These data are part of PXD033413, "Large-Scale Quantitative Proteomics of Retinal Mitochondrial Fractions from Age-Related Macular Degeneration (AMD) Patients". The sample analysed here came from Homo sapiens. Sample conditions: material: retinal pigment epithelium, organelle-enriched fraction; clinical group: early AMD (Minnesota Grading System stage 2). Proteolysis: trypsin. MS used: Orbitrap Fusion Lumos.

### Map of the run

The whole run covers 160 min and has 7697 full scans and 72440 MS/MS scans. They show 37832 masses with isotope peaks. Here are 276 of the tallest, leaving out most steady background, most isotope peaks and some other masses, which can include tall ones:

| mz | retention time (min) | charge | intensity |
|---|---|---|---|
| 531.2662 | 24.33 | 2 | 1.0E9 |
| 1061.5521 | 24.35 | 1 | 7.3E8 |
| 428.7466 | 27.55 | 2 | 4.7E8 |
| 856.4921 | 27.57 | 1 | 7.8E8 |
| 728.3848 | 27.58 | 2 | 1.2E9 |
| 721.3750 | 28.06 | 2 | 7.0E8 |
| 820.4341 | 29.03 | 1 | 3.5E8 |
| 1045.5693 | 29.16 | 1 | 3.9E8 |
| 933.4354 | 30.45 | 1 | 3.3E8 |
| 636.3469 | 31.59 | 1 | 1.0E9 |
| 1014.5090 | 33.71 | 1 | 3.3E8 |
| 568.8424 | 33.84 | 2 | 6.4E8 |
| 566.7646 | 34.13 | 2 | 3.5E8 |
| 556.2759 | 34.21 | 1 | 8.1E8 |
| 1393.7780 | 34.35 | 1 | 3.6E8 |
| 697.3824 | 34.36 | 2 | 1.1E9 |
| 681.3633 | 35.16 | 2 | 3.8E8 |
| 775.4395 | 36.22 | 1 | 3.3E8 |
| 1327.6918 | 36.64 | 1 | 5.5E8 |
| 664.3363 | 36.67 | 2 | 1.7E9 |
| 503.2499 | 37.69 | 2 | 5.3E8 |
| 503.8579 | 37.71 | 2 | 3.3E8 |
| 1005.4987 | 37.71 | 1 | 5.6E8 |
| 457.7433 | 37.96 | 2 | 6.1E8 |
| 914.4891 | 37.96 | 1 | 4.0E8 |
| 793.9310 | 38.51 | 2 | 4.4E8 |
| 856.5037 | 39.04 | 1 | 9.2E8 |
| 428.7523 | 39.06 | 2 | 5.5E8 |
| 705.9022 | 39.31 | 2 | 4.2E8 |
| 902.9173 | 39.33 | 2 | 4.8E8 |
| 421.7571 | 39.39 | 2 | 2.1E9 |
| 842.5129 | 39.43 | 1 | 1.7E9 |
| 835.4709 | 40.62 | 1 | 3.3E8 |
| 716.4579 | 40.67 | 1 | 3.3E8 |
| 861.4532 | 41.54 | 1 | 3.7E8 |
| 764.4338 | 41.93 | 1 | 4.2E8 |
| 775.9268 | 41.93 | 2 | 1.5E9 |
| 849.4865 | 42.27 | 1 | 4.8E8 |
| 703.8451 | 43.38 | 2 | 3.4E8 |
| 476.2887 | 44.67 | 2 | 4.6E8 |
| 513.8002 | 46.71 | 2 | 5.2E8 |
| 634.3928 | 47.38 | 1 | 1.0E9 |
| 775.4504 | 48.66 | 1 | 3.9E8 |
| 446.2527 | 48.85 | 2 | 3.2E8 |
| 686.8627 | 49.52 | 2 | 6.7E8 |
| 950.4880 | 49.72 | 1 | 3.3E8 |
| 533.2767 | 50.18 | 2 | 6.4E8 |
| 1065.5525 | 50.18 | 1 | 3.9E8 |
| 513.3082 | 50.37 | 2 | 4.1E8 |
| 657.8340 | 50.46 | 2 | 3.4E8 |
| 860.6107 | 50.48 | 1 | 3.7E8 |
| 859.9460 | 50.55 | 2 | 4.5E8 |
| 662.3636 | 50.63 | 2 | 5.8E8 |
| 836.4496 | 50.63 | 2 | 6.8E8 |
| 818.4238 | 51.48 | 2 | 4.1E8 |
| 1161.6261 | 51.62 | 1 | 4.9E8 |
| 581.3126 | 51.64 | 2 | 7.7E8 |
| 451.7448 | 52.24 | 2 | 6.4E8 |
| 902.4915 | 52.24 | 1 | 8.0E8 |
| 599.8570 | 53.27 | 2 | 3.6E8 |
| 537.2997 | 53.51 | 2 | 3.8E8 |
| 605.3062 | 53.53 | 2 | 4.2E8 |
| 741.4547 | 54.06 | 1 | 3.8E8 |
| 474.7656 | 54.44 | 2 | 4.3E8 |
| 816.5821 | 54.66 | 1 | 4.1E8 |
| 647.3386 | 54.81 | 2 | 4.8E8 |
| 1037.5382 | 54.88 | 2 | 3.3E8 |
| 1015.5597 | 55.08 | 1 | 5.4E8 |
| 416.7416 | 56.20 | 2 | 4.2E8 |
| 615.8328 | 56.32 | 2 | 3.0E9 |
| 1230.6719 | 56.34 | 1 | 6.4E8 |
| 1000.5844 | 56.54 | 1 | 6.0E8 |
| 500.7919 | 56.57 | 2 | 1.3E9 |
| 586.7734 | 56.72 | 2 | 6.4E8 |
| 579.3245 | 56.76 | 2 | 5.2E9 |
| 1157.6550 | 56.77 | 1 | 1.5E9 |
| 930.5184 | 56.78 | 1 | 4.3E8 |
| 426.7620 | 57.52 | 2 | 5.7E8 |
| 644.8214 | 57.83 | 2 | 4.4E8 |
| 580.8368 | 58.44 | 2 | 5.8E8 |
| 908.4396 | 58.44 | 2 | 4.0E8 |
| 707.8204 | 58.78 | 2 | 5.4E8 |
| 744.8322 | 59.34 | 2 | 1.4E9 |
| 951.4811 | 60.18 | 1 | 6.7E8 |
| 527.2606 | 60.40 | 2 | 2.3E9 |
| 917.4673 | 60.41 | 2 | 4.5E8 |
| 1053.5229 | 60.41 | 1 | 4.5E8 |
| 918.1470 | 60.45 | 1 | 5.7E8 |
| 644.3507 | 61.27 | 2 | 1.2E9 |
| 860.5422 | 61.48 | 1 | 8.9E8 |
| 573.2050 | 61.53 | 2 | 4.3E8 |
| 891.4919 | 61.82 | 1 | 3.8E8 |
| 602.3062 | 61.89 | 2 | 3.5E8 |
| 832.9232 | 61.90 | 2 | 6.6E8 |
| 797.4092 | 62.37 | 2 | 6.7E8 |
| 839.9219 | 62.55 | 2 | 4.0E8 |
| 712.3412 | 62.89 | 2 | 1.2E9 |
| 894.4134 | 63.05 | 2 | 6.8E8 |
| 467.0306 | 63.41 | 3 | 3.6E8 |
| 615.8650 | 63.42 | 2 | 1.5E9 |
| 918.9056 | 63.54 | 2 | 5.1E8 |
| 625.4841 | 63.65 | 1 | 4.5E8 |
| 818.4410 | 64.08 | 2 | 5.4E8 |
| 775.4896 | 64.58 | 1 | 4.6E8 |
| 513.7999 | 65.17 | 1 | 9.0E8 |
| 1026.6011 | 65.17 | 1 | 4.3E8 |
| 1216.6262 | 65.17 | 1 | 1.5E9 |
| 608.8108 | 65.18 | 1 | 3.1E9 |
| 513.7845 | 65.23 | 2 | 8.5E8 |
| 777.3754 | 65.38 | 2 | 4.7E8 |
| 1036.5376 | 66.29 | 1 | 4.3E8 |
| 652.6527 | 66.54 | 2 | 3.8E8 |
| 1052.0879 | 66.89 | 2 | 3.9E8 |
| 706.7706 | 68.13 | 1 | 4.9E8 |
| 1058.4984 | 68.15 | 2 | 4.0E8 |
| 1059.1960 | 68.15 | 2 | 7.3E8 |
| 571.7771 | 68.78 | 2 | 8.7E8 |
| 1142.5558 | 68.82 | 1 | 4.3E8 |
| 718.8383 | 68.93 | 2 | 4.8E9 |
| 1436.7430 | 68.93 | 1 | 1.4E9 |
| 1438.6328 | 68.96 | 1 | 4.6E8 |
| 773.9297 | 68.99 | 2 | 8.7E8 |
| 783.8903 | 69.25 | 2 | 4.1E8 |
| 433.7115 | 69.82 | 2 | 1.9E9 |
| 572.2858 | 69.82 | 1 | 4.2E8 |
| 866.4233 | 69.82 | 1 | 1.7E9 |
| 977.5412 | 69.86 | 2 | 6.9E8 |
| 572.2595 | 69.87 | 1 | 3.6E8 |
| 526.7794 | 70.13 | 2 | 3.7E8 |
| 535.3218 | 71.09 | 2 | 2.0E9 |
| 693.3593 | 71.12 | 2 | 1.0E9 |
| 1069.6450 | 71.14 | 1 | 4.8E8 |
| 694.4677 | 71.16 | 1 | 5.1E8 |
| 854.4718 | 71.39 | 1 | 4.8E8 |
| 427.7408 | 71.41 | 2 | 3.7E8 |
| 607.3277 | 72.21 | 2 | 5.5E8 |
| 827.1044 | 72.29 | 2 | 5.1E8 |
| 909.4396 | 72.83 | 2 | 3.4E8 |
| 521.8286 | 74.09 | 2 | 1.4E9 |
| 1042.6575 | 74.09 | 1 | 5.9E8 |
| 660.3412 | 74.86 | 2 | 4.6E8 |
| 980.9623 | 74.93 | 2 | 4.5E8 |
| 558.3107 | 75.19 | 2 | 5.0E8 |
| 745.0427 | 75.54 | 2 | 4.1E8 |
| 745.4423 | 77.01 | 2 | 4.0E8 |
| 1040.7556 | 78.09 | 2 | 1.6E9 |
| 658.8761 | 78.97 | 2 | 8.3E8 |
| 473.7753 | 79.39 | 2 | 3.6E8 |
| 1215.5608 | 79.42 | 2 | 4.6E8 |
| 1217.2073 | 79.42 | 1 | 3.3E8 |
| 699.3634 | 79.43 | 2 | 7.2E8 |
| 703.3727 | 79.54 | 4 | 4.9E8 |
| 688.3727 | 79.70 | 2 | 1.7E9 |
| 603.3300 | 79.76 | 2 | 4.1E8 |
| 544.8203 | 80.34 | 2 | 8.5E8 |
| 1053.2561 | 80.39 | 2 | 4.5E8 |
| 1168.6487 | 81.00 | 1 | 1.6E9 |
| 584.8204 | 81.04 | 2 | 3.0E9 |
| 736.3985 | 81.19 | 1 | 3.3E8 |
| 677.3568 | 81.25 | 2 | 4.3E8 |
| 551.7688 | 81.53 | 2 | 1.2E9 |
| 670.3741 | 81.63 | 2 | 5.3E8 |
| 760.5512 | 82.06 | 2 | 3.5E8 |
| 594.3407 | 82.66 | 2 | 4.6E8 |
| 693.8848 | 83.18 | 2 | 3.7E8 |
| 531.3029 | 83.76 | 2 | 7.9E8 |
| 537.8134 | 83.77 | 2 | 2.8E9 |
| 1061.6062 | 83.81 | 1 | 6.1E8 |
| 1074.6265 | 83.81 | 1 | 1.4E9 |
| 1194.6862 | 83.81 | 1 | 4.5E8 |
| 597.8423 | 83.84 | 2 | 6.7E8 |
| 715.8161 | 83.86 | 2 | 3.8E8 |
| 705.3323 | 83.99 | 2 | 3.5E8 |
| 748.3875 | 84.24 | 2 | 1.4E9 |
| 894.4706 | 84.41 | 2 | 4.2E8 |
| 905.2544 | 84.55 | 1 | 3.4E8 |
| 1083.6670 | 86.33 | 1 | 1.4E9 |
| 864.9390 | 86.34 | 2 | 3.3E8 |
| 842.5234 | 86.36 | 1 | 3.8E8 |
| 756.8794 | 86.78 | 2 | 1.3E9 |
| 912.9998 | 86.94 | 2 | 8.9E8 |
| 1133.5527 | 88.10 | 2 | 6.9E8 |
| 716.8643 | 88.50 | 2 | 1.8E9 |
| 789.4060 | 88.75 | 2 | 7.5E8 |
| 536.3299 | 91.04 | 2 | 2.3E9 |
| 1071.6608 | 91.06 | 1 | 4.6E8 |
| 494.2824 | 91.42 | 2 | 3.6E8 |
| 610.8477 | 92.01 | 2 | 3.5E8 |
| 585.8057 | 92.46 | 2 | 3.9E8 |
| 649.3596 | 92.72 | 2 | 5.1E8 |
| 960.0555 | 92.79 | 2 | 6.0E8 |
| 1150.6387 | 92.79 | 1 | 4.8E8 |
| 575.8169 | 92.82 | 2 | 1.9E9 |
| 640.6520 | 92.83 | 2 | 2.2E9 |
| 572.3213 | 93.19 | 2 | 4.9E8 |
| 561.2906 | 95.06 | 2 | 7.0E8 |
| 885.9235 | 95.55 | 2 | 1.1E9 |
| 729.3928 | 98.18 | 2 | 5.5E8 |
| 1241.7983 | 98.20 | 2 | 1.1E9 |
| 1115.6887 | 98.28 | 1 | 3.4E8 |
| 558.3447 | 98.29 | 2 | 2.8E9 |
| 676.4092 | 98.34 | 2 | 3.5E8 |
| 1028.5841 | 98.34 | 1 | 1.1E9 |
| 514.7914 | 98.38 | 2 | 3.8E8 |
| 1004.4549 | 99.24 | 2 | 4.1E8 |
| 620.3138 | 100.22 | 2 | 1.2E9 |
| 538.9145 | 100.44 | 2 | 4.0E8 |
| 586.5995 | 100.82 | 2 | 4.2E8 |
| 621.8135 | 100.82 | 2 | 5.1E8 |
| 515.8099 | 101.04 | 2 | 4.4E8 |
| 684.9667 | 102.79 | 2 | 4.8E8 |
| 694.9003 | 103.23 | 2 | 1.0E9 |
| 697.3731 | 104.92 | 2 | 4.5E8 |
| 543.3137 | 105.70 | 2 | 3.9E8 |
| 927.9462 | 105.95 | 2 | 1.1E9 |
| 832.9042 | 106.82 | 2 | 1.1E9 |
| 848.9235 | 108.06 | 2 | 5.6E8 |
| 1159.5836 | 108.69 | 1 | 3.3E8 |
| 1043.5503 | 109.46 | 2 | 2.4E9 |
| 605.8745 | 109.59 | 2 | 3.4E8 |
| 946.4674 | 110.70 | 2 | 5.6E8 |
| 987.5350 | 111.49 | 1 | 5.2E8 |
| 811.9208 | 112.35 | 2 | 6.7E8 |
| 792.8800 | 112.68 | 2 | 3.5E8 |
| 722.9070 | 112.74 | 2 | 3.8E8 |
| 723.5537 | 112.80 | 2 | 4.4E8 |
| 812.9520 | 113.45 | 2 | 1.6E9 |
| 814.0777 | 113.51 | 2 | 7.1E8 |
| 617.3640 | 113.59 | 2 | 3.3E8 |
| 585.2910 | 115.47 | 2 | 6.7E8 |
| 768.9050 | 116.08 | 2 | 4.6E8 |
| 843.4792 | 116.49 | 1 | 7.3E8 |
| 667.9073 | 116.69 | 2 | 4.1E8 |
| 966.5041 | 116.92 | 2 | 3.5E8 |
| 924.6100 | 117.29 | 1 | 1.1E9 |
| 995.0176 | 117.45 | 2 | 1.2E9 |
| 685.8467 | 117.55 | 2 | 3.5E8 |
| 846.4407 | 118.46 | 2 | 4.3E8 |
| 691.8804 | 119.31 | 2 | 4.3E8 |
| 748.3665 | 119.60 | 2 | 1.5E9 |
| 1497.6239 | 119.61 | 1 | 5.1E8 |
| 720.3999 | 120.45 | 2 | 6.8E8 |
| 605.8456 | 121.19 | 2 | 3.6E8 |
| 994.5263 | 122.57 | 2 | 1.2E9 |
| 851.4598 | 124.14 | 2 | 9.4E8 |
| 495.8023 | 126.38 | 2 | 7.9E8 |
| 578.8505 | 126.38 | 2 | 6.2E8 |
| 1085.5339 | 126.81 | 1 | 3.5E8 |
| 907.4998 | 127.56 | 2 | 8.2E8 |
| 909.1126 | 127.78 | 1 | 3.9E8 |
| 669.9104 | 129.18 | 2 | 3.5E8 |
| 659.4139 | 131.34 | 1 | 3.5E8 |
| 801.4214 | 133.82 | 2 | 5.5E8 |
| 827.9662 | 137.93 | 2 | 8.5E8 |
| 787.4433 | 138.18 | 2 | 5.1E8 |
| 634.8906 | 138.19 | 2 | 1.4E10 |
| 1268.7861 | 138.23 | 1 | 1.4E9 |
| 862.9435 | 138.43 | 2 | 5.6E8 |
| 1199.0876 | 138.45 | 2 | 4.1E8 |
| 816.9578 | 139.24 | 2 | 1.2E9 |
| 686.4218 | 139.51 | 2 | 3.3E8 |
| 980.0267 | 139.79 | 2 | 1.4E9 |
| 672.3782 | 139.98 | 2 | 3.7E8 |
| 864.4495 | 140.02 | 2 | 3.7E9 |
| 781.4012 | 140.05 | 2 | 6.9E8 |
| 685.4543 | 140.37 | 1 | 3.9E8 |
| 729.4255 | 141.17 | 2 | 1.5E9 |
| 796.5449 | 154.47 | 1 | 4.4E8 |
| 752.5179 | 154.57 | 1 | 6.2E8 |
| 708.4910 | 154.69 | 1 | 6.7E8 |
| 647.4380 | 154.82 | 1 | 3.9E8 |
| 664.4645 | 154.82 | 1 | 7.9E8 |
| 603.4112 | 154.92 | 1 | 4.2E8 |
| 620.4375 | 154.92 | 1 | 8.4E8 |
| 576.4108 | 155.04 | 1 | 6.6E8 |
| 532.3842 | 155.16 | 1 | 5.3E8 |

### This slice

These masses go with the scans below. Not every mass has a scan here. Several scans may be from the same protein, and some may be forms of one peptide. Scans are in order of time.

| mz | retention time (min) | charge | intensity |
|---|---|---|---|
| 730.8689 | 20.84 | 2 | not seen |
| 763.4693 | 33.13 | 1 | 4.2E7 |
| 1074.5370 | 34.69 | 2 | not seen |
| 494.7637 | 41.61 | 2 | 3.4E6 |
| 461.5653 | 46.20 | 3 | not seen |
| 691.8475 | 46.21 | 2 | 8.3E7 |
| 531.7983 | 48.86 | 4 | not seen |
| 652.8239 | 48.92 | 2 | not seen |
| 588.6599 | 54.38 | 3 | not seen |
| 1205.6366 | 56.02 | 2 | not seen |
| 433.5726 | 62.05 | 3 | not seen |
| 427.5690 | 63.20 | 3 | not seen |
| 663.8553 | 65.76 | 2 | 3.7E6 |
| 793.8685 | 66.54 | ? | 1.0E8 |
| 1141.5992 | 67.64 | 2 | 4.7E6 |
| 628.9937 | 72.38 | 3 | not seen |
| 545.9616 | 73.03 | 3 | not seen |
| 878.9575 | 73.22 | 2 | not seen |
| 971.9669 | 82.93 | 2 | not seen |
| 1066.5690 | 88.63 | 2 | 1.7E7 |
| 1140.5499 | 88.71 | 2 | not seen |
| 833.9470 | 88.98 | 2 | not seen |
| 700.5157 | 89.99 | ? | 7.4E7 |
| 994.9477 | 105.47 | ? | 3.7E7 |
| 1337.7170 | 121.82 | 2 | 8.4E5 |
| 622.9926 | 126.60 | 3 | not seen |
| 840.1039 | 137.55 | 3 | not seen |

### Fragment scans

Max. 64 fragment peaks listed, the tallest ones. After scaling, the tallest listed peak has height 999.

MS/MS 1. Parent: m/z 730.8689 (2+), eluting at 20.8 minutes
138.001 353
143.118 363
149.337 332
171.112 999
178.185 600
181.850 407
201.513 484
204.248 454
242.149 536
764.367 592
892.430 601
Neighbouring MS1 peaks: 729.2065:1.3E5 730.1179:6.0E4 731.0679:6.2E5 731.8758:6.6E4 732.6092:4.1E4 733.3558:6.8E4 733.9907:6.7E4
Annotation:
- y7, 764.367
- y8, 892.430
- b2, 171.112
- b3, 242.149
- a2, 143.118
Ranked matches:
1. AVAAQQQESATTQK (90%)
Protein: Short-wave-sensitive opsin 1 (OPN1SW, P03999)

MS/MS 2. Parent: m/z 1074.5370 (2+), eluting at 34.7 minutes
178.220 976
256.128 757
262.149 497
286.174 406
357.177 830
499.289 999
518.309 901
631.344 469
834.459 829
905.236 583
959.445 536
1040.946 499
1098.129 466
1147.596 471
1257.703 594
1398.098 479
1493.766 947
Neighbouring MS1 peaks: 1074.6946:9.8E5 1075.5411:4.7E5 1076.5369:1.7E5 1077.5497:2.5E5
Annotation:
- y5, 499.289
- y8, 834.459
- b3, 256.128
- b4, 357.177
- b10, 959.445
Ranked matches:
1. TPGTPGTPSYPRTPHTPGTPK via the M+1 peak (55%)
Protein: Microtubule-associated protein 2 (MAP2, P11137), if the peptide is right

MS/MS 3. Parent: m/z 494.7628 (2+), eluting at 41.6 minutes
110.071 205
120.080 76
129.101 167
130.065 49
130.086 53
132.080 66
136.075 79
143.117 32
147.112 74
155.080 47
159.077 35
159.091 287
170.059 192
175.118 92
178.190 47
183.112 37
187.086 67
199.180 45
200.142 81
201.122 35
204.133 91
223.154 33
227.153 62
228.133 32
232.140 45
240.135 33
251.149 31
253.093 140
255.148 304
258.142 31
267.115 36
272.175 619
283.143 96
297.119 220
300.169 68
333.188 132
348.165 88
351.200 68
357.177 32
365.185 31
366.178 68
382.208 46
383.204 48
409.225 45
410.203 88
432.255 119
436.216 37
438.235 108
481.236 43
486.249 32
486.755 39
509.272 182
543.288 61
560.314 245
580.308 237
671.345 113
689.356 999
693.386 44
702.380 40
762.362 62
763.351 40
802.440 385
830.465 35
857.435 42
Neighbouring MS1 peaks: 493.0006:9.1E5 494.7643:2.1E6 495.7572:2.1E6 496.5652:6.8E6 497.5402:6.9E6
Annotation:
- y1, 175.118
- y2, 232.140
- y3, 333.188
- y4, 432.255
- y5, 560.314
- y6, 689.356
- y7, 802.440
- b2, 300.169
- y5-NH3, 543.288
- y6-H2O, 671.345
- a2, 272.175
- parent-NH3^2, 486.249
- internal TG, 159.077
- internal VT-H2O, 183.112
- internal VT, 201.122
- internal QV, 228.133
- internal VTG-H2O, 240.135
- internal VTG, 258.142
- internal EQV, 357.177
- imm(W), 159.091
Ranked matches:
1. WIEQVTGR (99%)
Protein: LIM and calponin homology domains-containing protein 1 (LIMCH1, Q9UPQ0)

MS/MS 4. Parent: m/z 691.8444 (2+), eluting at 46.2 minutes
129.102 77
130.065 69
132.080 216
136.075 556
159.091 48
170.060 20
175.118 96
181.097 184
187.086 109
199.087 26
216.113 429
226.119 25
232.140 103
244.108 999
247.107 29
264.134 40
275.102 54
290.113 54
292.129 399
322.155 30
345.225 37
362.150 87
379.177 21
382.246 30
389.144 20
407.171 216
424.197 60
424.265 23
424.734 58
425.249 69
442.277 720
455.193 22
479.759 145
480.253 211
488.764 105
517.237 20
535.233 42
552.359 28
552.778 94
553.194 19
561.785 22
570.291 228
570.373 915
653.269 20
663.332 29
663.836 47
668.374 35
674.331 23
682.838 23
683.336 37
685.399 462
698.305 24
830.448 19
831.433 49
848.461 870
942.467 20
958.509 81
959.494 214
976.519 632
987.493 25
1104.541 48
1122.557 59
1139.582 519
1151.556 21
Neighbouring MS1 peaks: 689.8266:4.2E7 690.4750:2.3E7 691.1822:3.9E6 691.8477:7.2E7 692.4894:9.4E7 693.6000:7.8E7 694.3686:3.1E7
Annotation:
- y1, 175.118
- y2, 232.140
- y3, 345.225
- y4, 442.277
- y5, 570.373
- y6, 685.399
- y7, 848.461
- y7^2, 424.734
- y8, 976.519
- y8^2, 488.764
- y9, 1139.582
- y9^2, 570.291
- y10^2, 663.332
- b2, 244.108
- b3, 407.171
- b4, 535.233
- b9, 1151.556
- y4-H2O, 424.265
- y4-NH3, 425.249
- y6-NH3, 668.374
- y7-H2O, 830.448
- y7-NH3, 831.433
- y8-H2O, 958.509
- y8-NH3, 959.494
- y8-H2O^2, 479.759
- y8-NH3^2, 480.253
- y9-NH3, 1122.557
- y9-NH3^2, 561.785
- a2, 216.113
- a3, 379.177
- parent-H2O^2, 682.838
- parent-NH3^2, 683.336
- internal YQ-CO, 264.134
- internal YQ, 292.129
- internal YQY, 455.193
- imm(Y), 136.075
- imm(W), 159.091
- y10^2+i, 663.836
Ranked matches:
1. GWYQYDKPLGR (99%)
Protein: Peroxisomal bifunctional enzyme (EHHADH, Q08426)

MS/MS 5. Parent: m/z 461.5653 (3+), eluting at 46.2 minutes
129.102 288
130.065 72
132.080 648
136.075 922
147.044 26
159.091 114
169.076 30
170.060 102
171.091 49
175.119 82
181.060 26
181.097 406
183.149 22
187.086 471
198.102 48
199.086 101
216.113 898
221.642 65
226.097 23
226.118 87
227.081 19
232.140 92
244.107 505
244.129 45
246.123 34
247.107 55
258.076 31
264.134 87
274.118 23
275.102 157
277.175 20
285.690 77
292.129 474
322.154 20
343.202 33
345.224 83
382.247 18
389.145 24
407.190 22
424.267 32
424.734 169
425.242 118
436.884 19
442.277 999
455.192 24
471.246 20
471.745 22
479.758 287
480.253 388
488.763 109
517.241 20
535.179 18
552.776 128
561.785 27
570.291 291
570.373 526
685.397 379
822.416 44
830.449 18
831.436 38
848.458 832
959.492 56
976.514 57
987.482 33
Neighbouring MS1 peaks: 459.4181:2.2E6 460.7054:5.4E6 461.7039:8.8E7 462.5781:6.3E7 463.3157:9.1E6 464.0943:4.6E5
Same neutral mass as scan 4, at another charge and at about the same time. Shared peaks include that scan's y4, y5, y6, y7, y7^2, y8, y8^2 and y9^2.
Annotation:
- y1, 175.119
- y2, 232.140
- y3, 345.224
- y4, 442.277
- y4^2, 221.642
- y5, 570.373
- y5^2, 285.690
- y6, 685.397
- y6^2, 343.202
- y7, 848.458
- y7^2, 424.734
- y8, 976.514
- y8^2, 488.763
- y9^2, 570.291
- b2, 244.107
- y4-H2O, 424.267
- y5-NH3^2, 277.175
- y7-H2O, 830.449
- y7-NH3, 831.436
- y8-NH3, 959.492
- y8-H2O^2, 479.758
- y8-NH3^2, 480.253
- y9-NH3^2, 561.785
- b2-H2O, 226.097
- a2, 216.113
- internal DK, 244.129
- internal YQ-CO, 264.134
- internal YQ, 292.129
- internal YDK, 407.190
- internal YQY, 455.192
- imm(Y), 136.075
- imm(W), 159.091
Ranked matches:
1. GWYQYDKPLGR (99%)
Protein: Peroxisomal bifunctional enzyme (EHHADH, Q08426)

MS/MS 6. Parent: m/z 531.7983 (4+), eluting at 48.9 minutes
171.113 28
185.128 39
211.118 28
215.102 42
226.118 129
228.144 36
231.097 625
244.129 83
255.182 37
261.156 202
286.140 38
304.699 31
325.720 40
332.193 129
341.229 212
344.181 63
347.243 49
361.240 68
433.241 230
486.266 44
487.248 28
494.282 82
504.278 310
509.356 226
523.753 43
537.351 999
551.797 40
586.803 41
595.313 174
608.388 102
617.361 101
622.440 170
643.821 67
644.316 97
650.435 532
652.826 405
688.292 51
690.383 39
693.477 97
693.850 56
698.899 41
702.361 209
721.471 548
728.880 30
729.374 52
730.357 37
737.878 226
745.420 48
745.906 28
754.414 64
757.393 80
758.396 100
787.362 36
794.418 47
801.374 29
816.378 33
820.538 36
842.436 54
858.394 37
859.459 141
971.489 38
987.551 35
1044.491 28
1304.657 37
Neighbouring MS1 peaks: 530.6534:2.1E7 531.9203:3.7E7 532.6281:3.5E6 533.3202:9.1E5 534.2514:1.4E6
Annotation:
- y2, 261.156
- y3, 332.193
- y4, 433.241
- y5, 504.278
- y6, 617.361
- y7, 745.420
- y8, 859.459
- y9, 987.551
- y9^2, 494.282
- y10^2, 551.797
- y11^2, 595.313
- y12^2, 652.826
- y13^2, 702.361
- y14^2, 737.878
- y15^2, 794.418
- b2, 228.144
- b3, 341.229
- b5, 537.351
- b6, 650.435
- b6^2, 325.720
- b7, 721.471
- b7^2, 361.240
- b8, 820.538
- b13^2, 690.383
- b14^2, 754.414
- y2-NH3, 244.129
- y5-H2O, 486.266
- y5-NH3, 487.248
- y8-NH3, 842.436
- y11-NH3^2, 586.803
- y12-H2O^2, 643.821
- y12-NH3^2, 644.316
- y13-NH3^2, 693.850
- y14-H2O^2, 728.880
- b2-NH3, 211.118
- b14-NH3^2, 745.906
- a5, 509.356
- a6, 622.440
- a7, 693.477
- internal AV, 171.113
- internal IA, 185.128
- internal VD, 215.102
- internal AVD, 286.140
Ranked matches:
1. ARIPVIAVDSDKNQLATANK (99%)
Protein: Peroxisomal bifunctional enzyme (EHHADH, Q08426)

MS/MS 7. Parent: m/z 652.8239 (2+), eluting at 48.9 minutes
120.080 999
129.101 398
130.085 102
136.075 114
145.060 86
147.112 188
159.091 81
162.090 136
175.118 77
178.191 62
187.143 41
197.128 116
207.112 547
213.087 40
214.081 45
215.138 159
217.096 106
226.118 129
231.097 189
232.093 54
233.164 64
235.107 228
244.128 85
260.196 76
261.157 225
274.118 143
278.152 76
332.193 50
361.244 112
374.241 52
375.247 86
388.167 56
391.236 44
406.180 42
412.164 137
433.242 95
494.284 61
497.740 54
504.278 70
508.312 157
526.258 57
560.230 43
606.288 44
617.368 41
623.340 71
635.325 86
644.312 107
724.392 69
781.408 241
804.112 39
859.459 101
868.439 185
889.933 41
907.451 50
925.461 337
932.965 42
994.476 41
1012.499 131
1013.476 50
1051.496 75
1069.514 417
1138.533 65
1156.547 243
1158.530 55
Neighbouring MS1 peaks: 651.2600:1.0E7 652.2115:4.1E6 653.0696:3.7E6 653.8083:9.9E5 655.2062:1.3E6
Compared with scan 6, the neutral mass is about 819.53 Da lighter. Recurring here: scan 6's y2, y3, y4, y5, y6, y8 and y9^2.
Annotation:
- y1, 147.112
- y2, 261.157
- y3, 332.193
- y4, 433.242
- y5, 504.278
- y6, 617.368
- y8, 859.459
- y9^2, 494.284
- b5, 560.230
- b11, 1158.530
- y1-H2O, 129.101
- y1-NH3, 130.085
- y2-NH3, 244.128
- parent-NH3^2, 644.312
Ranked matches:
1. DSDKNQLATANK (90%)
Protein: Peroxisomal bifunctional enzyme (EHHADH, Q08426)

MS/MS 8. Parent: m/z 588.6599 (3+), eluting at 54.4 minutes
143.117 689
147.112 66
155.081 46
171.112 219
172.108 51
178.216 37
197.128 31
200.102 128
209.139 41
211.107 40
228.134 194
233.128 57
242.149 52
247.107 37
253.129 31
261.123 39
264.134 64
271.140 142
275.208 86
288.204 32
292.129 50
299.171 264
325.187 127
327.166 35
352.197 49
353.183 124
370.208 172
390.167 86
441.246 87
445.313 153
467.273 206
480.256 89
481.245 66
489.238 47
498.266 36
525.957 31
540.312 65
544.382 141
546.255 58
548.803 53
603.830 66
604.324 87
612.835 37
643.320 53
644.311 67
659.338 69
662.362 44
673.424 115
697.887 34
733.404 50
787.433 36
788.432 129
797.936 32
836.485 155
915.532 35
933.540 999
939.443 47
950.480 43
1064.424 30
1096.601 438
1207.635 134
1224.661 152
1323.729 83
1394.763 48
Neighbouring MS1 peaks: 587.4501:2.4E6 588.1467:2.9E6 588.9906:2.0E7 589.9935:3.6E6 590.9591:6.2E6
Annotation:
- y1, 147.112
- y2, 275.208
- y4, 445.313
- y5, 544.382
- y6, 673.424
- y7, 836.485
- y8, 933.540
- y8^2, 467.273
- y9, 1096.601
- y9^2, 548.803
- y10, 1224.661
- y10^2, 612.835
- y11, 1323.729
- y11^2, 662.362
- y12, 1394.763
- y12^2, 697.887
- y13^2, 733.404
- b2, 171.112
- b3, 299.171
- b4, 370.208
- b5, 441.246
- b6, 540.312
- y8-H2O, 915.532
- y10-NH3, 1207.635
- y10-H2O^2, 603.830
- y10-NH3^2, 604.324
- y14-H2O^2, 788.432
- b4-H2O, 352.197
- b4-NH3, 353.183
- a2, 143.117
- internal QA-CO, 172.108
- internal QA, 200.102
- internal VQ, 228.134
- internal YP-CO, 233.128
- internal AAV, 242.149
- internal YP, 261.123
- internal QY-CO, 264.134
- internal QAA, 271.140
- internal QY, 292.129
- internal PYE, 390.167
- internal PYEV, 489.238
- internal PYEVG, 546.255
- internal PYEVGI, 659.338
Ranked matches:
1. AVQAAVQYPYEVGIKK (99%)
Protein: Peroxisomal bifunctional enzyme (EHHADH, Q08426)

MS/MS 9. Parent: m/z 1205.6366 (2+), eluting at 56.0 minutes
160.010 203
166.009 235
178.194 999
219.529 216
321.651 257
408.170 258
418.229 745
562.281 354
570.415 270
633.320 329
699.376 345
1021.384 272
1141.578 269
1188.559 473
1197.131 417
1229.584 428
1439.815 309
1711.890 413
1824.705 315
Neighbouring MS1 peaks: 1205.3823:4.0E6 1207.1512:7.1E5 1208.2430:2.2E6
Annotation:
- y4, 418.229
- y6, 562.281
- y7, 633.320
- y16, 1711.890
- y22^2, 1141.578
- b7, 699.376
- parent-NH3^2, 1197.131
Ranked matches:
1. KLASQGNPPLKEWQSLAGSPSSK (60%)
Protein: Peroxisomal bifunctional enzyme (EHHADH, Q08426), if the peptide is right

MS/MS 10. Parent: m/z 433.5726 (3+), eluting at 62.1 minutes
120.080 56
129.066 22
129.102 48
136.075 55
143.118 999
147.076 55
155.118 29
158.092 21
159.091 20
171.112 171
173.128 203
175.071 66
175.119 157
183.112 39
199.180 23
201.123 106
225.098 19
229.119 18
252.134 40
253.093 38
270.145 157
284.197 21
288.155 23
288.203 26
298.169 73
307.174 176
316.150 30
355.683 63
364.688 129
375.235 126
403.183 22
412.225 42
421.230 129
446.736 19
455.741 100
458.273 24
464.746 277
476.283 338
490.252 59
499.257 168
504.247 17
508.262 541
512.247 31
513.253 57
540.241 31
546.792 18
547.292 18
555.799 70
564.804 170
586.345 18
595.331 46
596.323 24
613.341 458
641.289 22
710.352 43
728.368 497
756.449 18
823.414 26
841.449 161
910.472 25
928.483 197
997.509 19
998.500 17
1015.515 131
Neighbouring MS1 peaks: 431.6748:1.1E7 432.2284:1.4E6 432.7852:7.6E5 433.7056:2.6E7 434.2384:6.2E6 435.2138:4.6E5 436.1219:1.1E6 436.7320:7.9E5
Annotation:
- y1, 175.119
- y2, 288.203
- y3, 375.235
- y4, 476.283
- y5, 613.341
- y5^2, 307.174
- y6, 728.368
- y6^2, 364.688
- y7, 841.449
- y7^2, 421.230
- y8, 928.483
- y8^2, 464.746
- y9, 1015.515
- y9^2, 508.262
- y10^2, 564.804
- b2, 171.112
- b3, 284.197
- y1-NH3, 158.092
- y4-H2O, 458.273
- y5-H2O, 595.331
- y5-H2O^2, 298.169
- y6-H2O, 710.352
- y6-H2O^2, 355.683
- y8-H2O, 910.472
- y8-H2O^2, 455.741
- y9-H2O, 997.509
- y9-H2O^2, 499.257
- y10-H2O^2, 555.799
- a2, 143.118
- internal SS-CO, 147.076
- internal LS-CO, 173.128
- internal SS, 175.071
- internal LS-H2O, 183.112
- internal LS, 201.123
- internal DH-CO, 225.098
- internal LD, 229.119
- internal DH, 253.093
- internal LSS-H2O, 270.145
- internal LSS, 288.155
- internal SLD, 316.150
- internal SSLD, 403.183
Ranked matches:
1. GLLSSLDHTSIR (99%)
Protein: Cytochrome c1, heme protein, mitochondrial (CYC1, P08574)

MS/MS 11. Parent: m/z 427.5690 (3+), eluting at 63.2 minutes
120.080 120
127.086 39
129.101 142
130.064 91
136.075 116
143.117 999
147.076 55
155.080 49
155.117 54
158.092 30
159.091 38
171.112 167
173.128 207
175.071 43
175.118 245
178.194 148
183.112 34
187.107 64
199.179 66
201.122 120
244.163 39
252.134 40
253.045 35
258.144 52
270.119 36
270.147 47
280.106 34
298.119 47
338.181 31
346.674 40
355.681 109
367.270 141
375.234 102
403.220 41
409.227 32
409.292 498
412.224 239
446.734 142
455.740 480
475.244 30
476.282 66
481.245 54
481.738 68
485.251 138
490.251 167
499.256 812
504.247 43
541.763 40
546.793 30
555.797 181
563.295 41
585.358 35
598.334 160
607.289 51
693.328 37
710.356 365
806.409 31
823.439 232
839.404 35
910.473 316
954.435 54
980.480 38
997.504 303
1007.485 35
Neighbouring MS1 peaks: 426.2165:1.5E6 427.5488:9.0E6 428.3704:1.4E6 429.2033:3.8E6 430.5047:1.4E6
Compared with scan 10, the neutral mass is about 18.01 Da lighter. Recurring here: that scan's b2, y1, y3 and y4. Moved by the same mass, divided by the ion's charge: that scan's y6 to 710.356, y6^2 to 355.681, y7 to 823.439, y7^2 to 412.224, y8 to 910.473.
Annotation:
- y1, 175.118
- y3, 375.234
- y4, 476.282
- y6, 710.356
- y6^2, 355.681
- y7, 823.439
- y7^2, 412.224
- y8, 910.473
- y8^2, 455.740
- y9, 997.504
- y9^2, 499.256
- y10^2, 555.797
- b2, 171.112
- y1-NH3, 158.092
- y6-NH3, 693.328
- y6-H2O^2, 346.674
- y7-NH3, 806.409
- y8-H2O^2, 446.734
- y9-NH3, 980.480
- y9-H2O^2, 490.251
- y10-H2O^2, 546.793
- a2, 143.117
- internal SS-CO, 147.076
- internal LS-CO, 173.128
- internal SS, 175.071
- internal LS-H2O, 183.112
- internal LS, 201.122
Ranked matches:
1. GLLSSLD[-18.0106]HTSIR (85%)
Protein: Cytochrome c1, heme protein, mitochondrial (CYC1, P08574)

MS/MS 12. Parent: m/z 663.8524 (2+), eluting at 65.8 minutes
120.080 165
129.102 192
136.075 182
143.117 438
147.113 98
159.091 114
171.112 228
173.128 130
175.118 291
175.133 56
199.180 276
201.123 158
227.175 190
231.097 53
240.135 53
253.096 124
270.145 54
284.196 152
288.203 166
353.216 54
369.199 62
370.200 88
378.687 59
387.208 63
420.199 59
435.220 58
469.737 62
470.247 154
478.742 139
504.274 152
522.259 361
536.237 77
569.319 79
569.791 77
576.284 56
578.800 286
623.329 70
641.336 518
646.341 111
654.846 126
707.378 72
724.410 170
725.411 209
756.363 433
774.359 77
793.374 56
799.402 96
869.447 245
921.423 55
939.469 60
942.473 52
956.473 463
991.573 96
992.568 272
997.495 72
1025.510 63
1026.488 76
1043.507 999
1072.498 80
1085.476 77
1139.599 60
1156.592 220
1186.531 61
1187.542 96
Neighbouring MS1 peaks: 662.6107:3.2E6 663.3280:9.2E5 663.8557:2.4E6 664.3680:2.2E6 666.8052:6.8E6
Relative to scan 10, the neutral mass is about 27.99 Da heavier. Recurring here: scan 10's b2, b3, y1 and y2. Shifted by that mass, divided by the ion's charge: scan 10's y4 to 504.274, y5 to 641.336, y6 to 756.363, y6^2 to 378.687, y7 to 869.447.
Annotation:
- y1, 175.118
- y2, 288.203
- y4, 504.274
- y5, 641.336
- y6, 756.363
- y6^2, 378.687
- y7, 869.447
- y8, 956.473
- y8^2, 478.742
- y9, 1043.507
- y9^2, 522.259
- y10, 1156.592
- y10^2, 578.800
- b2, 171.112
- b3, 284.196
- y5-H2O, 623.329
- y8-H2O^2, 469.737
- y9-NH3, 1026.488
- y10-H2O^2, 569.791
- b4-H2O, 353.216
- a2, 143.117
- parent-H2O^2, 654.846
- internal LS-CO, 173.128
- internal LL-CO, 199.180
- internal LS, 201.123
- internal LL, 227.175
Ranked matches:
1. GLLSSLDHTS[+27.9949]IR (65%)
2. GLLSSLDHT[+27.9949]SIR (25%)
The doubt is over which residue is modified.
Protein: Cytochrome c1, heme protein, mitochondrial (CYC1, P08574)

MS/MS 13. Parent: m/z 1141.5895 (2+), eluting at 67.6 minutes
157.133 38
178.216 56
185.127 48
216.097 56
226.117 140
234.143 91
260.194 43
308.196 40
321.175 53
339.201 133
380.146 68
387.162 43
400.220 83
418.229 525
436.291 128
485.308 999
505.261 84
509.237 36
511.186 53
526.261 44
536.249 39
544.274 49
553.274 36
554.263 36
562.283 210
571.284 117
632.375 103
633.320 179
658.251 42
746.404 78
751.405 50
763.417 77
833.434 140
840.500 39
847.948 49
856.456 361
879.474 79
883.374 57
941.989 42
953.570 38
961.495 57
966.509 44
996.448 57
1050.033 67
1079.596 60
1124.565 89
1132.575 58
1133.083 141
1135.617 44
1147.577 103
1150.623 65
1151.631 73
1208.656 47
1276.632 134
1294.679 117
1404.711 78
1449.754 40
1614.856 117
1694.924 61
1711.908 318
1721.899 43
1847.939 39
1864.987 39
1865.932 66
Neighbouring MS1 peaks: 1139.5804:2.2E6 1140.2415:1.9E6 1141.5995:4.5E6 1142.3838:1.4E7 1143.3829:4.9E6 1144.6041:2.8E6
Annotation:
- y2, 234.143
- y3, 321.175
- y4, 418.229
- y5, 505.261
- y6, 562.283
- y7, 633.320
- y8, 746.404
- y9, 833.434
- y10, 961.495
- y11, 1147.577
- y12, 1276.632
- y13, 1404.711
- y15, 1614.856
- y16, 1711.908
- y16^2, 856.456
- y18^2, 941.989
- b2, 185.127
- b4, 400.220
- b6, 571.284
- b11, 1135.617
- b13, 1449.754
- b18, 1864.987
- y6-H2O, 544.274
- y16-NH3^2, 847.948
- y18-NH3, 1865.932
- b6-H2O, 553.274
- b6-NH3, 554.263
- b18-NH3, 1847.939
- a2, 157.133
- parent-H2O^2, 1132.575
- parent-NH3^2, 1133.083
- internal SQ, 216.097
- internal PPL, 308.196
- internal SQGN, 387.162
- internal PPLK, 436.291
Ranked matches:
1. LASQGNPPLKEWQSLAGSPSSK (99%)
Protein: Peroxisomal bifunctional enzyme (EHHADH, Q08426)

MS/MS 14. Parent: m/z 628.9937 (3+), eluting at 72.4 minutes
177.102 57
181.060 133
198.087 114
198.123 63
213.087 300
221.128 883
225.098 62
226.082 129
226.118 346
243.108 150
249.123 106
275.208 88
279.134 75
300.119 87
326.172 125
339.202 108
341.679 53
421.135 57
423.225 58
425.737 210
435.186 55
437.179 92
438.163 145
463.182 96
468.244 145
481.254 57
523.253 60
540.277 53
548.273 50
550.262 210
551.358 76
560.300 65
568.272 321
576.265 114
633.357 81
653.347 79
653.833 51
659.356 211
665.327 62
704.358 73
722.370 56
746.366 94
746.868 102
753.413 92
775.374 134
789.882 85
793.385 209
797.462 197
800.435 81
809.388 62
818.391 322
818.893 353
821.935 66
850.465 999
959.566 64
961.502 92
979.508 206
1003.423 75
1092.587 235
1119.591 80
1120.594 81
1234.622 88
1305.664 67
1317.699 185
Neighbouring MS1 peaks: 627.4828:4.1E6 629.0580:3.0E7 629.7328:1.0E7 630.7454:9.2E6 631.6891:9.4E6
Annotation:
- y2, 275.208
- y4, 551.358
- y6, 753.413
- y7, 850.465
- y7^2, 425.737
- y8, 979.508
- y9, 1092.587
- y11, 1317.699
- y11^2, 659.356
- y14^2, 821.935
- b2, 243.108
- b5, 568.272
- b6, 665.327
- b7, 793.385
- y8-H2O, 961.502
- y8-H2O^2, 481.254
- b2-H2O, 225.098
- b2-NH3, 226.082
- b4-H2O, 437.179
- b4-NH3, 438.163
- b5-H2O, 550.262
- b7-H2O, 775.374
- a5, 540.277
- internal PQ-CO, 198.123
- internal PD, 213.087
- internal PQ, 226.118
- internal PSD, 300.119
- internal PDI, 326.172
- internal IPQ, 339.202
- internal PSDY, 463.182
- internal PQLE, 468.244
- internal PSDYL, 576.265
- internal PSDYLK, 704.358
Ranked matches:
1. QNPDIPQLEPSDYLKK (99%)
Protein: Peroxisomal bifunctional enzyme (EHHADH, Q08426)
Likely also present: TFGSGEADC[+57.0215]GLRPLFEK/3 at m/z 628.64, with b2 249.123, y3 423.225, y5 633.357, y8 959.566, y9 1119.591, y10 1234.622, y11 1305.664

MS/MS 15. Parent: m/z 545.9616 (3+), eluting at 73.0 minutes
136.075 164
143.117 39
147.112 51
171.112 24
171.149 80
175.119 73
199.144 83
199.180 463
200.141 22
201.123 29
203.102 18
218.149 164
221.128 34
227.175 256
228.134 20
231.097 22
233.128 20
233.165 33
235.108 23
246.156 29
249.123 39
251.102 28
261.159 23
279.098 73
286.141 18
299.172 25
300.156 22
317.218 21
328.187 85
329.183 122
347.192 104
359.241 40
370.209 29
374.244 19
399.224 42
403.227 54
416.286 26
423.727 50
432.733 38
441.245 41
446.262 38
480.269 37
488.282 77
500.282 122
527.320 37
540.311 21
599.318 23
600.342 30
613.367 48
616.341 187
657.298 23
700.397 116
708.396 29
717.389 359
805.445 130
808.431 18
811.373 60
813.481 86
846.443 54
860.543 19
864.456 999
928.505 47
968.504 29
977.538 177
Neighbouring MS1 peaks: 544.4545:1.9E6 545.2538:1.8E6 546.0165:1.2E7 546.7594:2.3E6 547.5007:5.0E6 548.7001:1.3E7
Compared with scan 8, this peptide measures about 128.09 Da lighter. The peaks in common include scan 8's b2, b3, b4, b5, b6 and y1. Shifted by that mass, divided by the ion's charge: that scan's y4 to 317.218 (y3 here), y5 to 416.286 (y4 here), y7 to 708.396 (y6 here), y8 to 805.445 (y7 here), y8^2 to 403.227 (y7^2 here).
Annotation:
- y1, 147.112
- y3, 317.218
- y4, 416.286
- y6, 708.396
- y7, 805.445
- y7^2, 403.227
- y8, 968.504
- b2, 171.112
- b3, 299.172
- b4, 370.209
- b5, 441.245
- b6, 540.311
- y5-H2O, 527.320
- a2, 143.117
- imm(Y), 136.075
Ranked matches:
1. AVQAAVQYPYEVGIK (90%)
Protein: Peroxisomal bifunctional enzyme (EHHADH, Q08426)
Likely also present: LIFNQKEAK/2 at m/z 545.81, with y2 218.149, b2 227.175, y3 347.192, b3 374.244, b5 616.341, y6 717.389, y7 864.456, y8 977.538

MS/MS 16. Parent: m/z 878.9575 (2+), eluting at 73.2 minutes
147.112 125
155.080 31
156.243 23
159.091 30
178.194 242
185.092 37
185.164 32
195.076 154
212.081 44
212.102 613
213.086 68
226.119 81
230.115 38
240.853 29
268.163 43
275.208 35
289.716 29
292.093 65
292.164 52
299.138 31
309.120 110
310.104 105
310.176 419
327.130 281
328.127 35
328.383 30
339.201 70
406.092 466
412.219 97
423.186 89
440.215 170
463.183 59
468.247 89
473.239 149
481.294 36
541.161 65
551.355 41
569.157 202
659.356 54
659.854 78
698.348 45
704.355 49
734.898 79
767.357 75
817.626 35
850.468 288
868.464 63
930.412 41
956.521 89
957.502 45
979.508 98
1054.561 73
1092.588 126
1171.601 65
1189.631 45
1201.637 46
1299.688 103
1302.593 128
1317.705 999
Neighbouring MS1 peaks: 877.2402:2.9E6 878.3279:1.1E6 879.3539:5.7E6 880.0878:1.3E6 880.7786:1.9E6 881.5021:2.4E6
Compared with scan 14, this peptide measures about 128.06 Da lighter. Shared peaks include scan 14's y2, y4, y7, y8, y9, y11 and y11^2. Moved by the same mass: scan 14's b5 to 440.215 (b4 here).
Annotation:
- y1, 147.112
- y2, 275.208
- y4, 551.355
- y7, 850.468
- y8, 979.508
- y9, 1092.588
- y11, 1317.705
- y11^2, 659.356
- b2, 212.102
- b3, 327.130
- b4, 440.215
- y11-H2O, 1299.688
- b2-NH3, 195.076
- b3-H2O, 309.120
- b3-NH3, 310.104
- b4-NH3, 423.186
- a3, 299.138
- a4, 412.219
- internal PS, 185.092
- internal PD, 213.086
- internal PQ, 226.119
- internal IPQ, 339.201
- internal PSDY, 463.183
- internal PQLE, 468.247
- y11^2+i, 659.854
Ranked matches:
1. NPDIPQLEPSDYLKK (99%)
Protein: Peroxisomal bifunctional enzyme (EHHADH, Q08426)

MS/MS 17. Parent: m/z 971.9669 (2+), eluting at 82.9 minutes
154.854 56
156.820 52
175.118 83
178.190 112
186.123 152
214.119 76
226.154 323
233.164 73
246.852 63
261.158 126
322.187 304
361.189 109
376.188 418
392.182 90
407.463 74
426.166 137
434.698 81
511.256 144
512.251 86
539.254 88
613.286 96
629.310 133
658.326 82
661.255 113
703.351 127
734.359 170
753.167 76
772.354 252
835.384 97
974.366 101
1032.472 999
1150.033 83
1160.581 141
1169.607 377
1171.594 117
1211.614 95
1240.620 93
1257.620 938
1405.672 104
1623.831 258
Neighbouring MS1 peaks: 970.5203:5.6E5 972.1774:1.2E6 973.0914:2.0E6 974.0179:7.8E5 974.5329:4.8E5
Annotation:
- y1, 175.118
- y7, 772.354
- y9, 1032.472
- y10, 1160.581
- y11, 1257.620
- y11^2, 629.310
- b2, 261.158
- b3, 376.188
- b4, 539.254
- b9, 1171.594
- y11-NH3, 1240.620
- a2, 233.164
- a4, 511.256
- internal PK, 226.154
- internal FDY, 426.166
Ranked matches:
1. LFDYFPKPYPNS[+27.9949]EAAR (80%)
Protein: Cytochrome c1, heme protein, mitochondrial (CYC1, P08574), if the peptide is right

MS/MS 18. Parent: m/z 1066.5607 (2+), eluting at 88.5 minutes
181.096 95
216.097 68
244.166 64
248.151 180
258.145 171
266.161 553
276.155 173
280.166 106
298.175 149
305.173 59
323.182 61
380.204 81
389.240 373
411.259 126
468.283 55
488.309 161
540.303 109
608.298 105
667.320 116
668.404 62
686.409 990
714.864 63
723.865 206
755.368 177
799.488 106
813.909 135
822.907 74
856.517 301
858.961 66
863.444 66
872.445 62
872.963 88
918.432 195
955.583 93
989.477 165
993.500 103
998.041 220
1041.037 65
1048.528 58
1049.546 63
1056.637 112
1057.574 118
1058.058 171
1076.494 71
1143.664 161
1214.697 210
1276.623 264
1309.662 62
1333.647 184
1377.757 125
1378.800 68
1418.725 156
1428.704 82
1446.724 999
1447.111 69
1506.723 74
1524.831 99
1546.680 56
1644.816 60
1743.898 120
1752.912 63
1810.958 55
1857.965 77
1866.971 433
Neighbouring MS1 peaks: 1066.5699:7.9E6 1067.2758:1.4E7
Annotation:
- y2, 276.155
- y3, 389.240
- y4, 488.309
- y6, 686.409
- y7, 799.488
- y8, 856.517
- y9, 955.583
- y10, 1056.637
- y11, 1143.664
- y12, 1214.697
- y13, 1377.757
- y14, 1524.831
- y16, 1752.912
- y18, 1866.971
- y19^2, 998.041
- b2, 266.161
- b3, 323.182
- b4, 380.204
- b6, 608.298
- b7, 755.368
- b8, 918.432
- b9, 989.477
- b10, 1076.494
- b12, 1276.623
- b13, 1333.647
- b13^2, 667.320
- b14, 1446.724
- b14^2, 723.865
- b16, 1644.816
- b16^2, 822.907
- b17, 1743.898
- b17^2, 872.445
- b19^2, 993.500
- y2-H2O, 258.145
- y6-H2O, 668.404
- b2-H2O, 248.151
- b3-H2O, 305.173
- b14-H2O, 1428.704
- b14-H2O^2, 714.864
- b16-H2O^2, 813.909
- b17-H2O^2, 863.444
- a14, 1418.725
- parent-H2O^2, 1057.574
- parent-NH3^2, 1058.058
- internal PTV-H2O, 280.166
- internal PTV, 298.175
- internal LPTV, 411.259
- internal PTVLE, 540.303
Ranked matches:
1. HKGGPMFYASTVGLPTVLEK (99%)
Protein: Peroxisomal bifunctional enzyme (EHHADH, Q08426)

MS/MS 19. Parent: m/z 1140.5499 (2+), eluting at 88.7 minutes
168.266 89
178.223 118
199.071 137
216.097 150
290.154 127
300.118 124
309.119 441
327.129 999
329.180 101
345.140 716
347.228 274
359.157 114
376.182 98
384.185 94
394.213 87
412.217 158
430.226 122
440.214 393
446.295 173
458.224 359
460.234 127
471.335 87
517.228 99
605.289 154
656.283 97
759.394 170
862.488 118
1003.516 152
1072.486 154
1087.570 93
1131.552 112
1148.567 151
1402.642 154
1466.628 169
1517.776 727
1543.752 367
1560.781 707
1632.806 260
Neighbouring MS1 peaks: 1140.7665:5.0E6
Annotation:
- y3, 347.228
- y4, 446.295
- y14, 1560.781
- b3, 345.140
- b4, 458.224
- b5, 605.289
- y14-NH3, 1543.752
- b2-H2O, 199.071
- b3-H2O, 327.129
- b4-H2O, 440.214
- a4, 430.226
- parent-H2O^2, 1131.552
- internal SQ, 216.097
- internal DPS, 300.118
- internal SQL, 329.180
- internal PSDLQD, 656.283
Ranked matches:
1. ESQLFDPSDLQDTSN[+0.9840]RVTVK (65%)
2. ESQLFDPSDLQ[+0.9840]DTSNRVTVK (10%)
Protein: LIM and calponin homology domains-containing protein 1 (LIMCH1, Q9UPQ0), if the peptide is right

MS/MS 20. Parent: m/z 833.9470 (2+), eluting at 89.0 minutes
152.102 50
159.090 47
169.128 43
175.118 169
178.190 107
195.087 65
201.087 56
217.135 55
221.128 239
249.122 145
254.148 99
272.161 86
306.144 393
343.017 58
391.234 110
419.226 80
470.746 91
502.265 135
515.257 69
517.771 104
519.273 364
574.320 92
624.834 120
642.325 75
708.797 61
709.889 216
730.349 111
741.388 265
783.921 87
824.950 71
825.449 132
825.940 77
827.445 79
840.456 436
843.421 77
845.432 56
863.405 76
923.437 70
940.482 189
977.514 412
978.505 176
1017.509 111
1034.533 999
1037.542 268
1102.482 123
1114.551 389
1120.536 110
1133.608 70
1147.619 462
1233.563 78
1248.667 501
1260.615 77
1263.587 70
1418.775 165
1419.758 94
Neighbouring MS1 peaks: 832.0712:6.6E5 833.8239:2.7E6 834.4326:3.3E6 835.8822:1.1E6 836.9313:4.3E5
Annotation:
- y1, 175.118
- y5, 642.325
- y6, 741.388
- y7, 840.456
- y8, 977.514
- y9, 1034.533
- y9^2, 517.771
- y10, 1147.619
- y11, 1248.667
- y11^2, 624.834
- y13, 1418.775
- y13^2, 709.889
- b2, 249.122
- b3, 306.144
- b4, 419.226
- b8, 827.445
- y9-NH3, 1017.509
- b5-H2O, 502.265
- a2, 221.128
- a4, 391.234
- parent-H2O^2, 824.950
- internal GH, 195.087
- internal GLT-H2O, 254.148
- internal GLT, 272.161
- parent-H2O^2+i, 825.449
Ranked matches:
1. TFGLTLGHVVD[-18.0106]EIQR (80%)
2. TFGLTLGHVVDE[-18.0106]IQR (5%)
The doubt is over which residue is modified.
Protein: Peroxisomal bifunctional enzyme (EHHADH, Q08426)

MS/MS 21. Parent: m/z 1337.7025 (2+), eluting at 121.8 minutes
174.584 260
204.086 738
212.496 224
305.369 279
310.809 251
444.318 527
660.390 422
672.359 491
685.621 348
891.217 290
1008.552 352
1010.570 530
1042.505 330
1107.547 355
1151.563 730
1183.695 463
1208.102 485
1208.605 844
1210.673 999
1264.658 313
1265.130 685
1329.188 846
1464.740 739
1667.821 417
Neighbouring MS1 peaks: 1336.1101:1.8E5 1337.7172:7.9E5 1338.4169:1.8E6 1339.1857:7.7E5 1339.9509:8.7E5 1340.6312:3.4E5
Annotation:
- y4, 444.318
- y6, 660.390
- y13, 1464.740
- b5, 672.359
- b8, 1010.570
- b10, 1210.673
- b14, 1667.821
- b20^2, 1151.563
- b21^2, 1208.102
- b22^2, 1264.658
- b18-H2O^2, 1042.505
- b19-NH3^2, 1107.547
- parent-NH3^2, 1329.188
- b21^2+i, 1208.605
Ranked matches:
1. RLC[+57.0215]NKPIQSLPNMDSIFSEALLK (90%)
Protein: Peroxisomal bifunctional enzyme (EHHADH, Q08426)

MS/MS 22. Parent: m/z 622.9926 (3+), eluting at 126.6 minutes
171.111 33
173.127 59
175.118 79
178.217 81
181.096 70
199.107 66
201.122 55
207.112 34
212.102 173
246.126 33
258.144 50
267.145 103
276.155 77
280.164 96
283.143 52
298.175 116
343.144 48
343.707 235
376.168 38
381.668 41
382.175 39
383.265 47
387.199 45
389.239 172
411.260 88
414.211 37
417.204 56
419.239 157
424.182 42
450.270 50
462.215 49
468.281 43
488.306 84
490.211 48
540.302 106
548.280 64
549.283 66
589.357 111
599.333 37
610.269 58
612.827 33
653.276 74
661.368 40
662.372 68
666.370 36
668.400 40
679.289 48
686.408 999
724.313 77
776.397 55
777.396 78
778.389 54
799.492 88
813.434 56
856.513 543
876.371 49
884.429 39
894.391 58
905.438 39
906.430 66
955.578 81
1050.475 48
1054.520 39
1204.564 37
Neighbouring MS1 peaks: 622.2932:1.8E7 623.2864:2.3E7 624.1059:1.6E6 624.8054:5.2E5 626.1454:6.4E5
Relative to scan 18, this peptide measures about 265.15 Da lighter. The peaks in common include scan 18's y2, y3, y4, y6, y7, y8 and y9. Moved by the same mass: that scan's b6 to 343.144 (b4 here), b7 to 490.211 (b5 here), b8 to 653.276 (b6 here), b9 to 724.313 (b7 here).
Annotation:
- y2, 276.155
- y3, 389.239
- y4, 488.306
- y5, 589.357
- y6, 686.408
- y6^2, 343.707
- y7, 799.492
- y8, 856.513
- y9, 955.578
- b3, 212.102
- b4, 343.144
- b5, 490.211
- b6, 653.276
- b7, 724.313
- y2-H2O, 258.144
- y6-H2O, 668.400
- y12-NH3^2, 599.333
- b11-H2O, 1050.475
- a5, 462.215
- internal GL, 171.111
- internal TV-CO, 173.127
- internal PT-H2O, 181.096
- internal PT, 199.107
- internal TV, 201.122
- internal PTV-H2O, 280.164
- internal PTV, 298.175
- internal PMF, 376.168
- internal FYA, 382.175
- internal LPTV, 411.260
- internal PTVLE, 540.302
- internal PMFYA, 610.269
Ranked matches:
1. GGPMFYASTVGLPTVLEK (99%)
Protein: Peroxisomal bifunctional enzyme (EHHADH, Q08426)
Likely also present: KIPNPDFFEDLEPFR/3 at m/z 621.98, with y1 175.118, y3 419.239, y4 548.280, y5 661.368, y6 776.397, y7 905.438

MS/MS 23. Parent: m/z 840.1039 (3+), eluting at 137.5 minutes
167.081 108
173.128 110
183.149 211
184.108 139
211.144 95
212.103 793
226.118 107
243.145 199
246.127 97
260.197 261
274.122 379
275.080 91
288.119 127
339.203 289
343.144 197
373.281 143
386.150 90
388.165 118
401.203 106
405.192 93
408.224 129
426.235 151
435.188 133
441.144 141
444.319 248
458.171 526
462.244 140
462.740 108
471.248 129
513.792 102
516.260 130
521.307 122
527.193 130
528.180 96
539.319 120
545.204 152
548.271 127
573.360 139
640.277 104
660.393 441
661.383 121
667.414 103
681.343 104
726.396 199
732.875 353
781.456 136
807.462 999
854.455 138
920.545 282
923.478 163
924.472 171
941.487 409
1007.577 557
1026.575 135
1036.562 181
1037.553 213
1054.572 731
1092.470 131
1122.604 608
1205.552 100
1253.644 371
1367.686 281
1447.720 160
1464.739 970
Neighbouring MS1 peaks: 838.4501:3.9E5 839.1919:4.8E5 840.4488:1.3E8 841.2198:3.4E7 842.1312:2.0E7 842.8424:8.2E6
Against scan 21, the neutral mass is about 156.10 Da lighter. Shared peaks include that scan's y4, y6 and y13. Moved by the same mass: scan 21's b5 to 516.260 (b4 here), b8 to 854.455 (b7 here), b10 to 1054.572 (b9 here).
Annotation:
- y2, 260.197
- y3, 373.281
- y4, 444.319
- y5, 573.360
- y6, 660.393
- y7, 807.462
- y8, 920.545
- y9, 1007.577
- y10, 1122.604
- y11, 1253.644
- y12, 1367.686
- y13, 1464.739
- y13^2, 732.875
- b2, 274.122
- b3, 388.165
- b4, 516.260
- b6, 726.396
- b7, 854.455
- b8, 941.487
- b8^2, 471.248
- b9, 1054.572
- y13-NH3, 1447.720
- b8-H2O, 923.478
- b8-H2O^2, 462.244
- b9-H2O, 1036.562
- b9-NH3, 1037.553
- a2, 246.127
- a9, 1026.575
- internal PI-CO, 183.149
- internal PN-CO, 184.108
- internal PI, 211.144
- internal PN, 212.103
- internal NK, 243.145
- internal C[+57.0215]N, 275.080
- internal SEA, 288.119
- internal PIQ, 339.203
- internal PNM, 343.144
- internal SEAL, 401.203
- internal PIQS, 426.235
- internal FSEA, 435.188
- internal PNMD, 458.171
- internal PIQSL, 539.319
- internal PNMDS, 545.204
Ranked matches:
1. LC[+57.0215]NKPIQSLPNMDSIFSEALLK (99%)
Protein: Peroxisomal bifunctional enzyme (EHHADH, Q08426)

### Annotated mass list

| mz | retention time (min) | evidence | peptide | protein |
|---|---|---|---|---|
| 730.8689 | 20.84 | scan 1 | AVAAQQQESATTQK | OPN1SW |
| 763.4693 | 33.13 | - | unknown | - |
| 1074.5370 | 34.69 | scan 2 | TPGTPGTPSYPRTPHTPGTPK via the M+1 peak (uncertain) | MAP2, if the peptide is right |
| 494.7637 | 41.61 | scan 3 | WIEQVTGR | LIMCH1 |
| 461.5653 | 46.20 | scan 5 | GWYQYDKPLGR | EHHADH |
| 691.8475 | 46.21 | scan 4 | GWYQYDKPLGR | EHHADH |
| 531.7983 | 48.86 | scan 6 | ARIPVIAVDSDKNQLATANK | EHHADH |
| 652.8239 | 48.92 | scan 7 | DSDKNQLATANK | EHHADH |
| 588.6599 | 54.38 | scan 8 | AVQAAVQYPYEVGIKK | EHHADH |
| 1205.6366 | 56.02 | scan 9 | KLASQGNPPLKEWQSLAGSPSSK (uncertain) | EHHADH, if the peptide is right |
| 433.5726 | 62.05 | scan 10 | GLLSSLDHTSIR | CYC1 |
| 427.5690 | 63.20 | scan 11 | GLLSSLD[-18.0106]HTSIR | CYC1 |
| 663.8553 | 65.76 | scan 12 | GLLSSLDHTS[+27.9949]IR (site uncertain) | CYC1 |
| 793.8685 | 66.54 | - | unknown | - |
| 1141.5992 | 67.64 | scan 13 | LASQGNPPLKEWQSLAGSPSSK | EHHADH |
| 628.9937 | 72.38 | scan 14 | QNPDIPQLEPSDYLKK | EHHADH |
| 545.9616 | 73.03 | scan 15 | AVQAAVQYPYEVGIK | EHHADH |
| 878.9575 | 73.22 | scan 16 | NPDIPQLEPSDYLKK | EHHADH |
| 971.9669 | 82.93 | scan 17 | LFDYFPKPYPNS[+27.9949]EAAR (uncertain) | CYC1, if the peptide is right |
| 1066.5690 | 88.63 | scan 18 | HKGGPMFYASTVGLPTVLEK | EHHADH |
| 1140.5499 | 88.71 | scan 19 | ESQLFDPSDLQDTSN[+0.9840]RVTVK (uncertain) | LIMCH1, if the peptide is right |
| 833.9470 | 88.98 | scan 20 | TFGLTLGHVVD[-18.0106]EIQR (site uncertain) | EHHADH |
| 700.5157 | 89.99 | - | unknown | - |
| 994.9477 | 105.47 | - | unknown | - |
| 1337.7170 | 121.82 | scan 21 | RLC[+57.0215]NKPIQSLPNMDSIFSEALLK | EHHADH |
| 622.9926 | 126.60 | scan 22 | GGPMFYASTVGLPTVLEK | EHHADH |
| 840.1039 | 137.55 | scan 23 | LC[+57.0215]NKPIQSLPNMDSIFSEALLK | EHHADH |

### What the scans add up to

- Scans 4, 5, 6, 7, 8, 13, 14, 15, 16, 18, 20, 21, 22 and 23: 13 peptides of Peroxisomal bifunctional enzyme (EHHADH, Q08426). These scans cover residues 71-85, 197-219, 236-251, 319-338, 578-588, 659-678 and 685-722 of its 723 residues. Scan 9 may belong here too.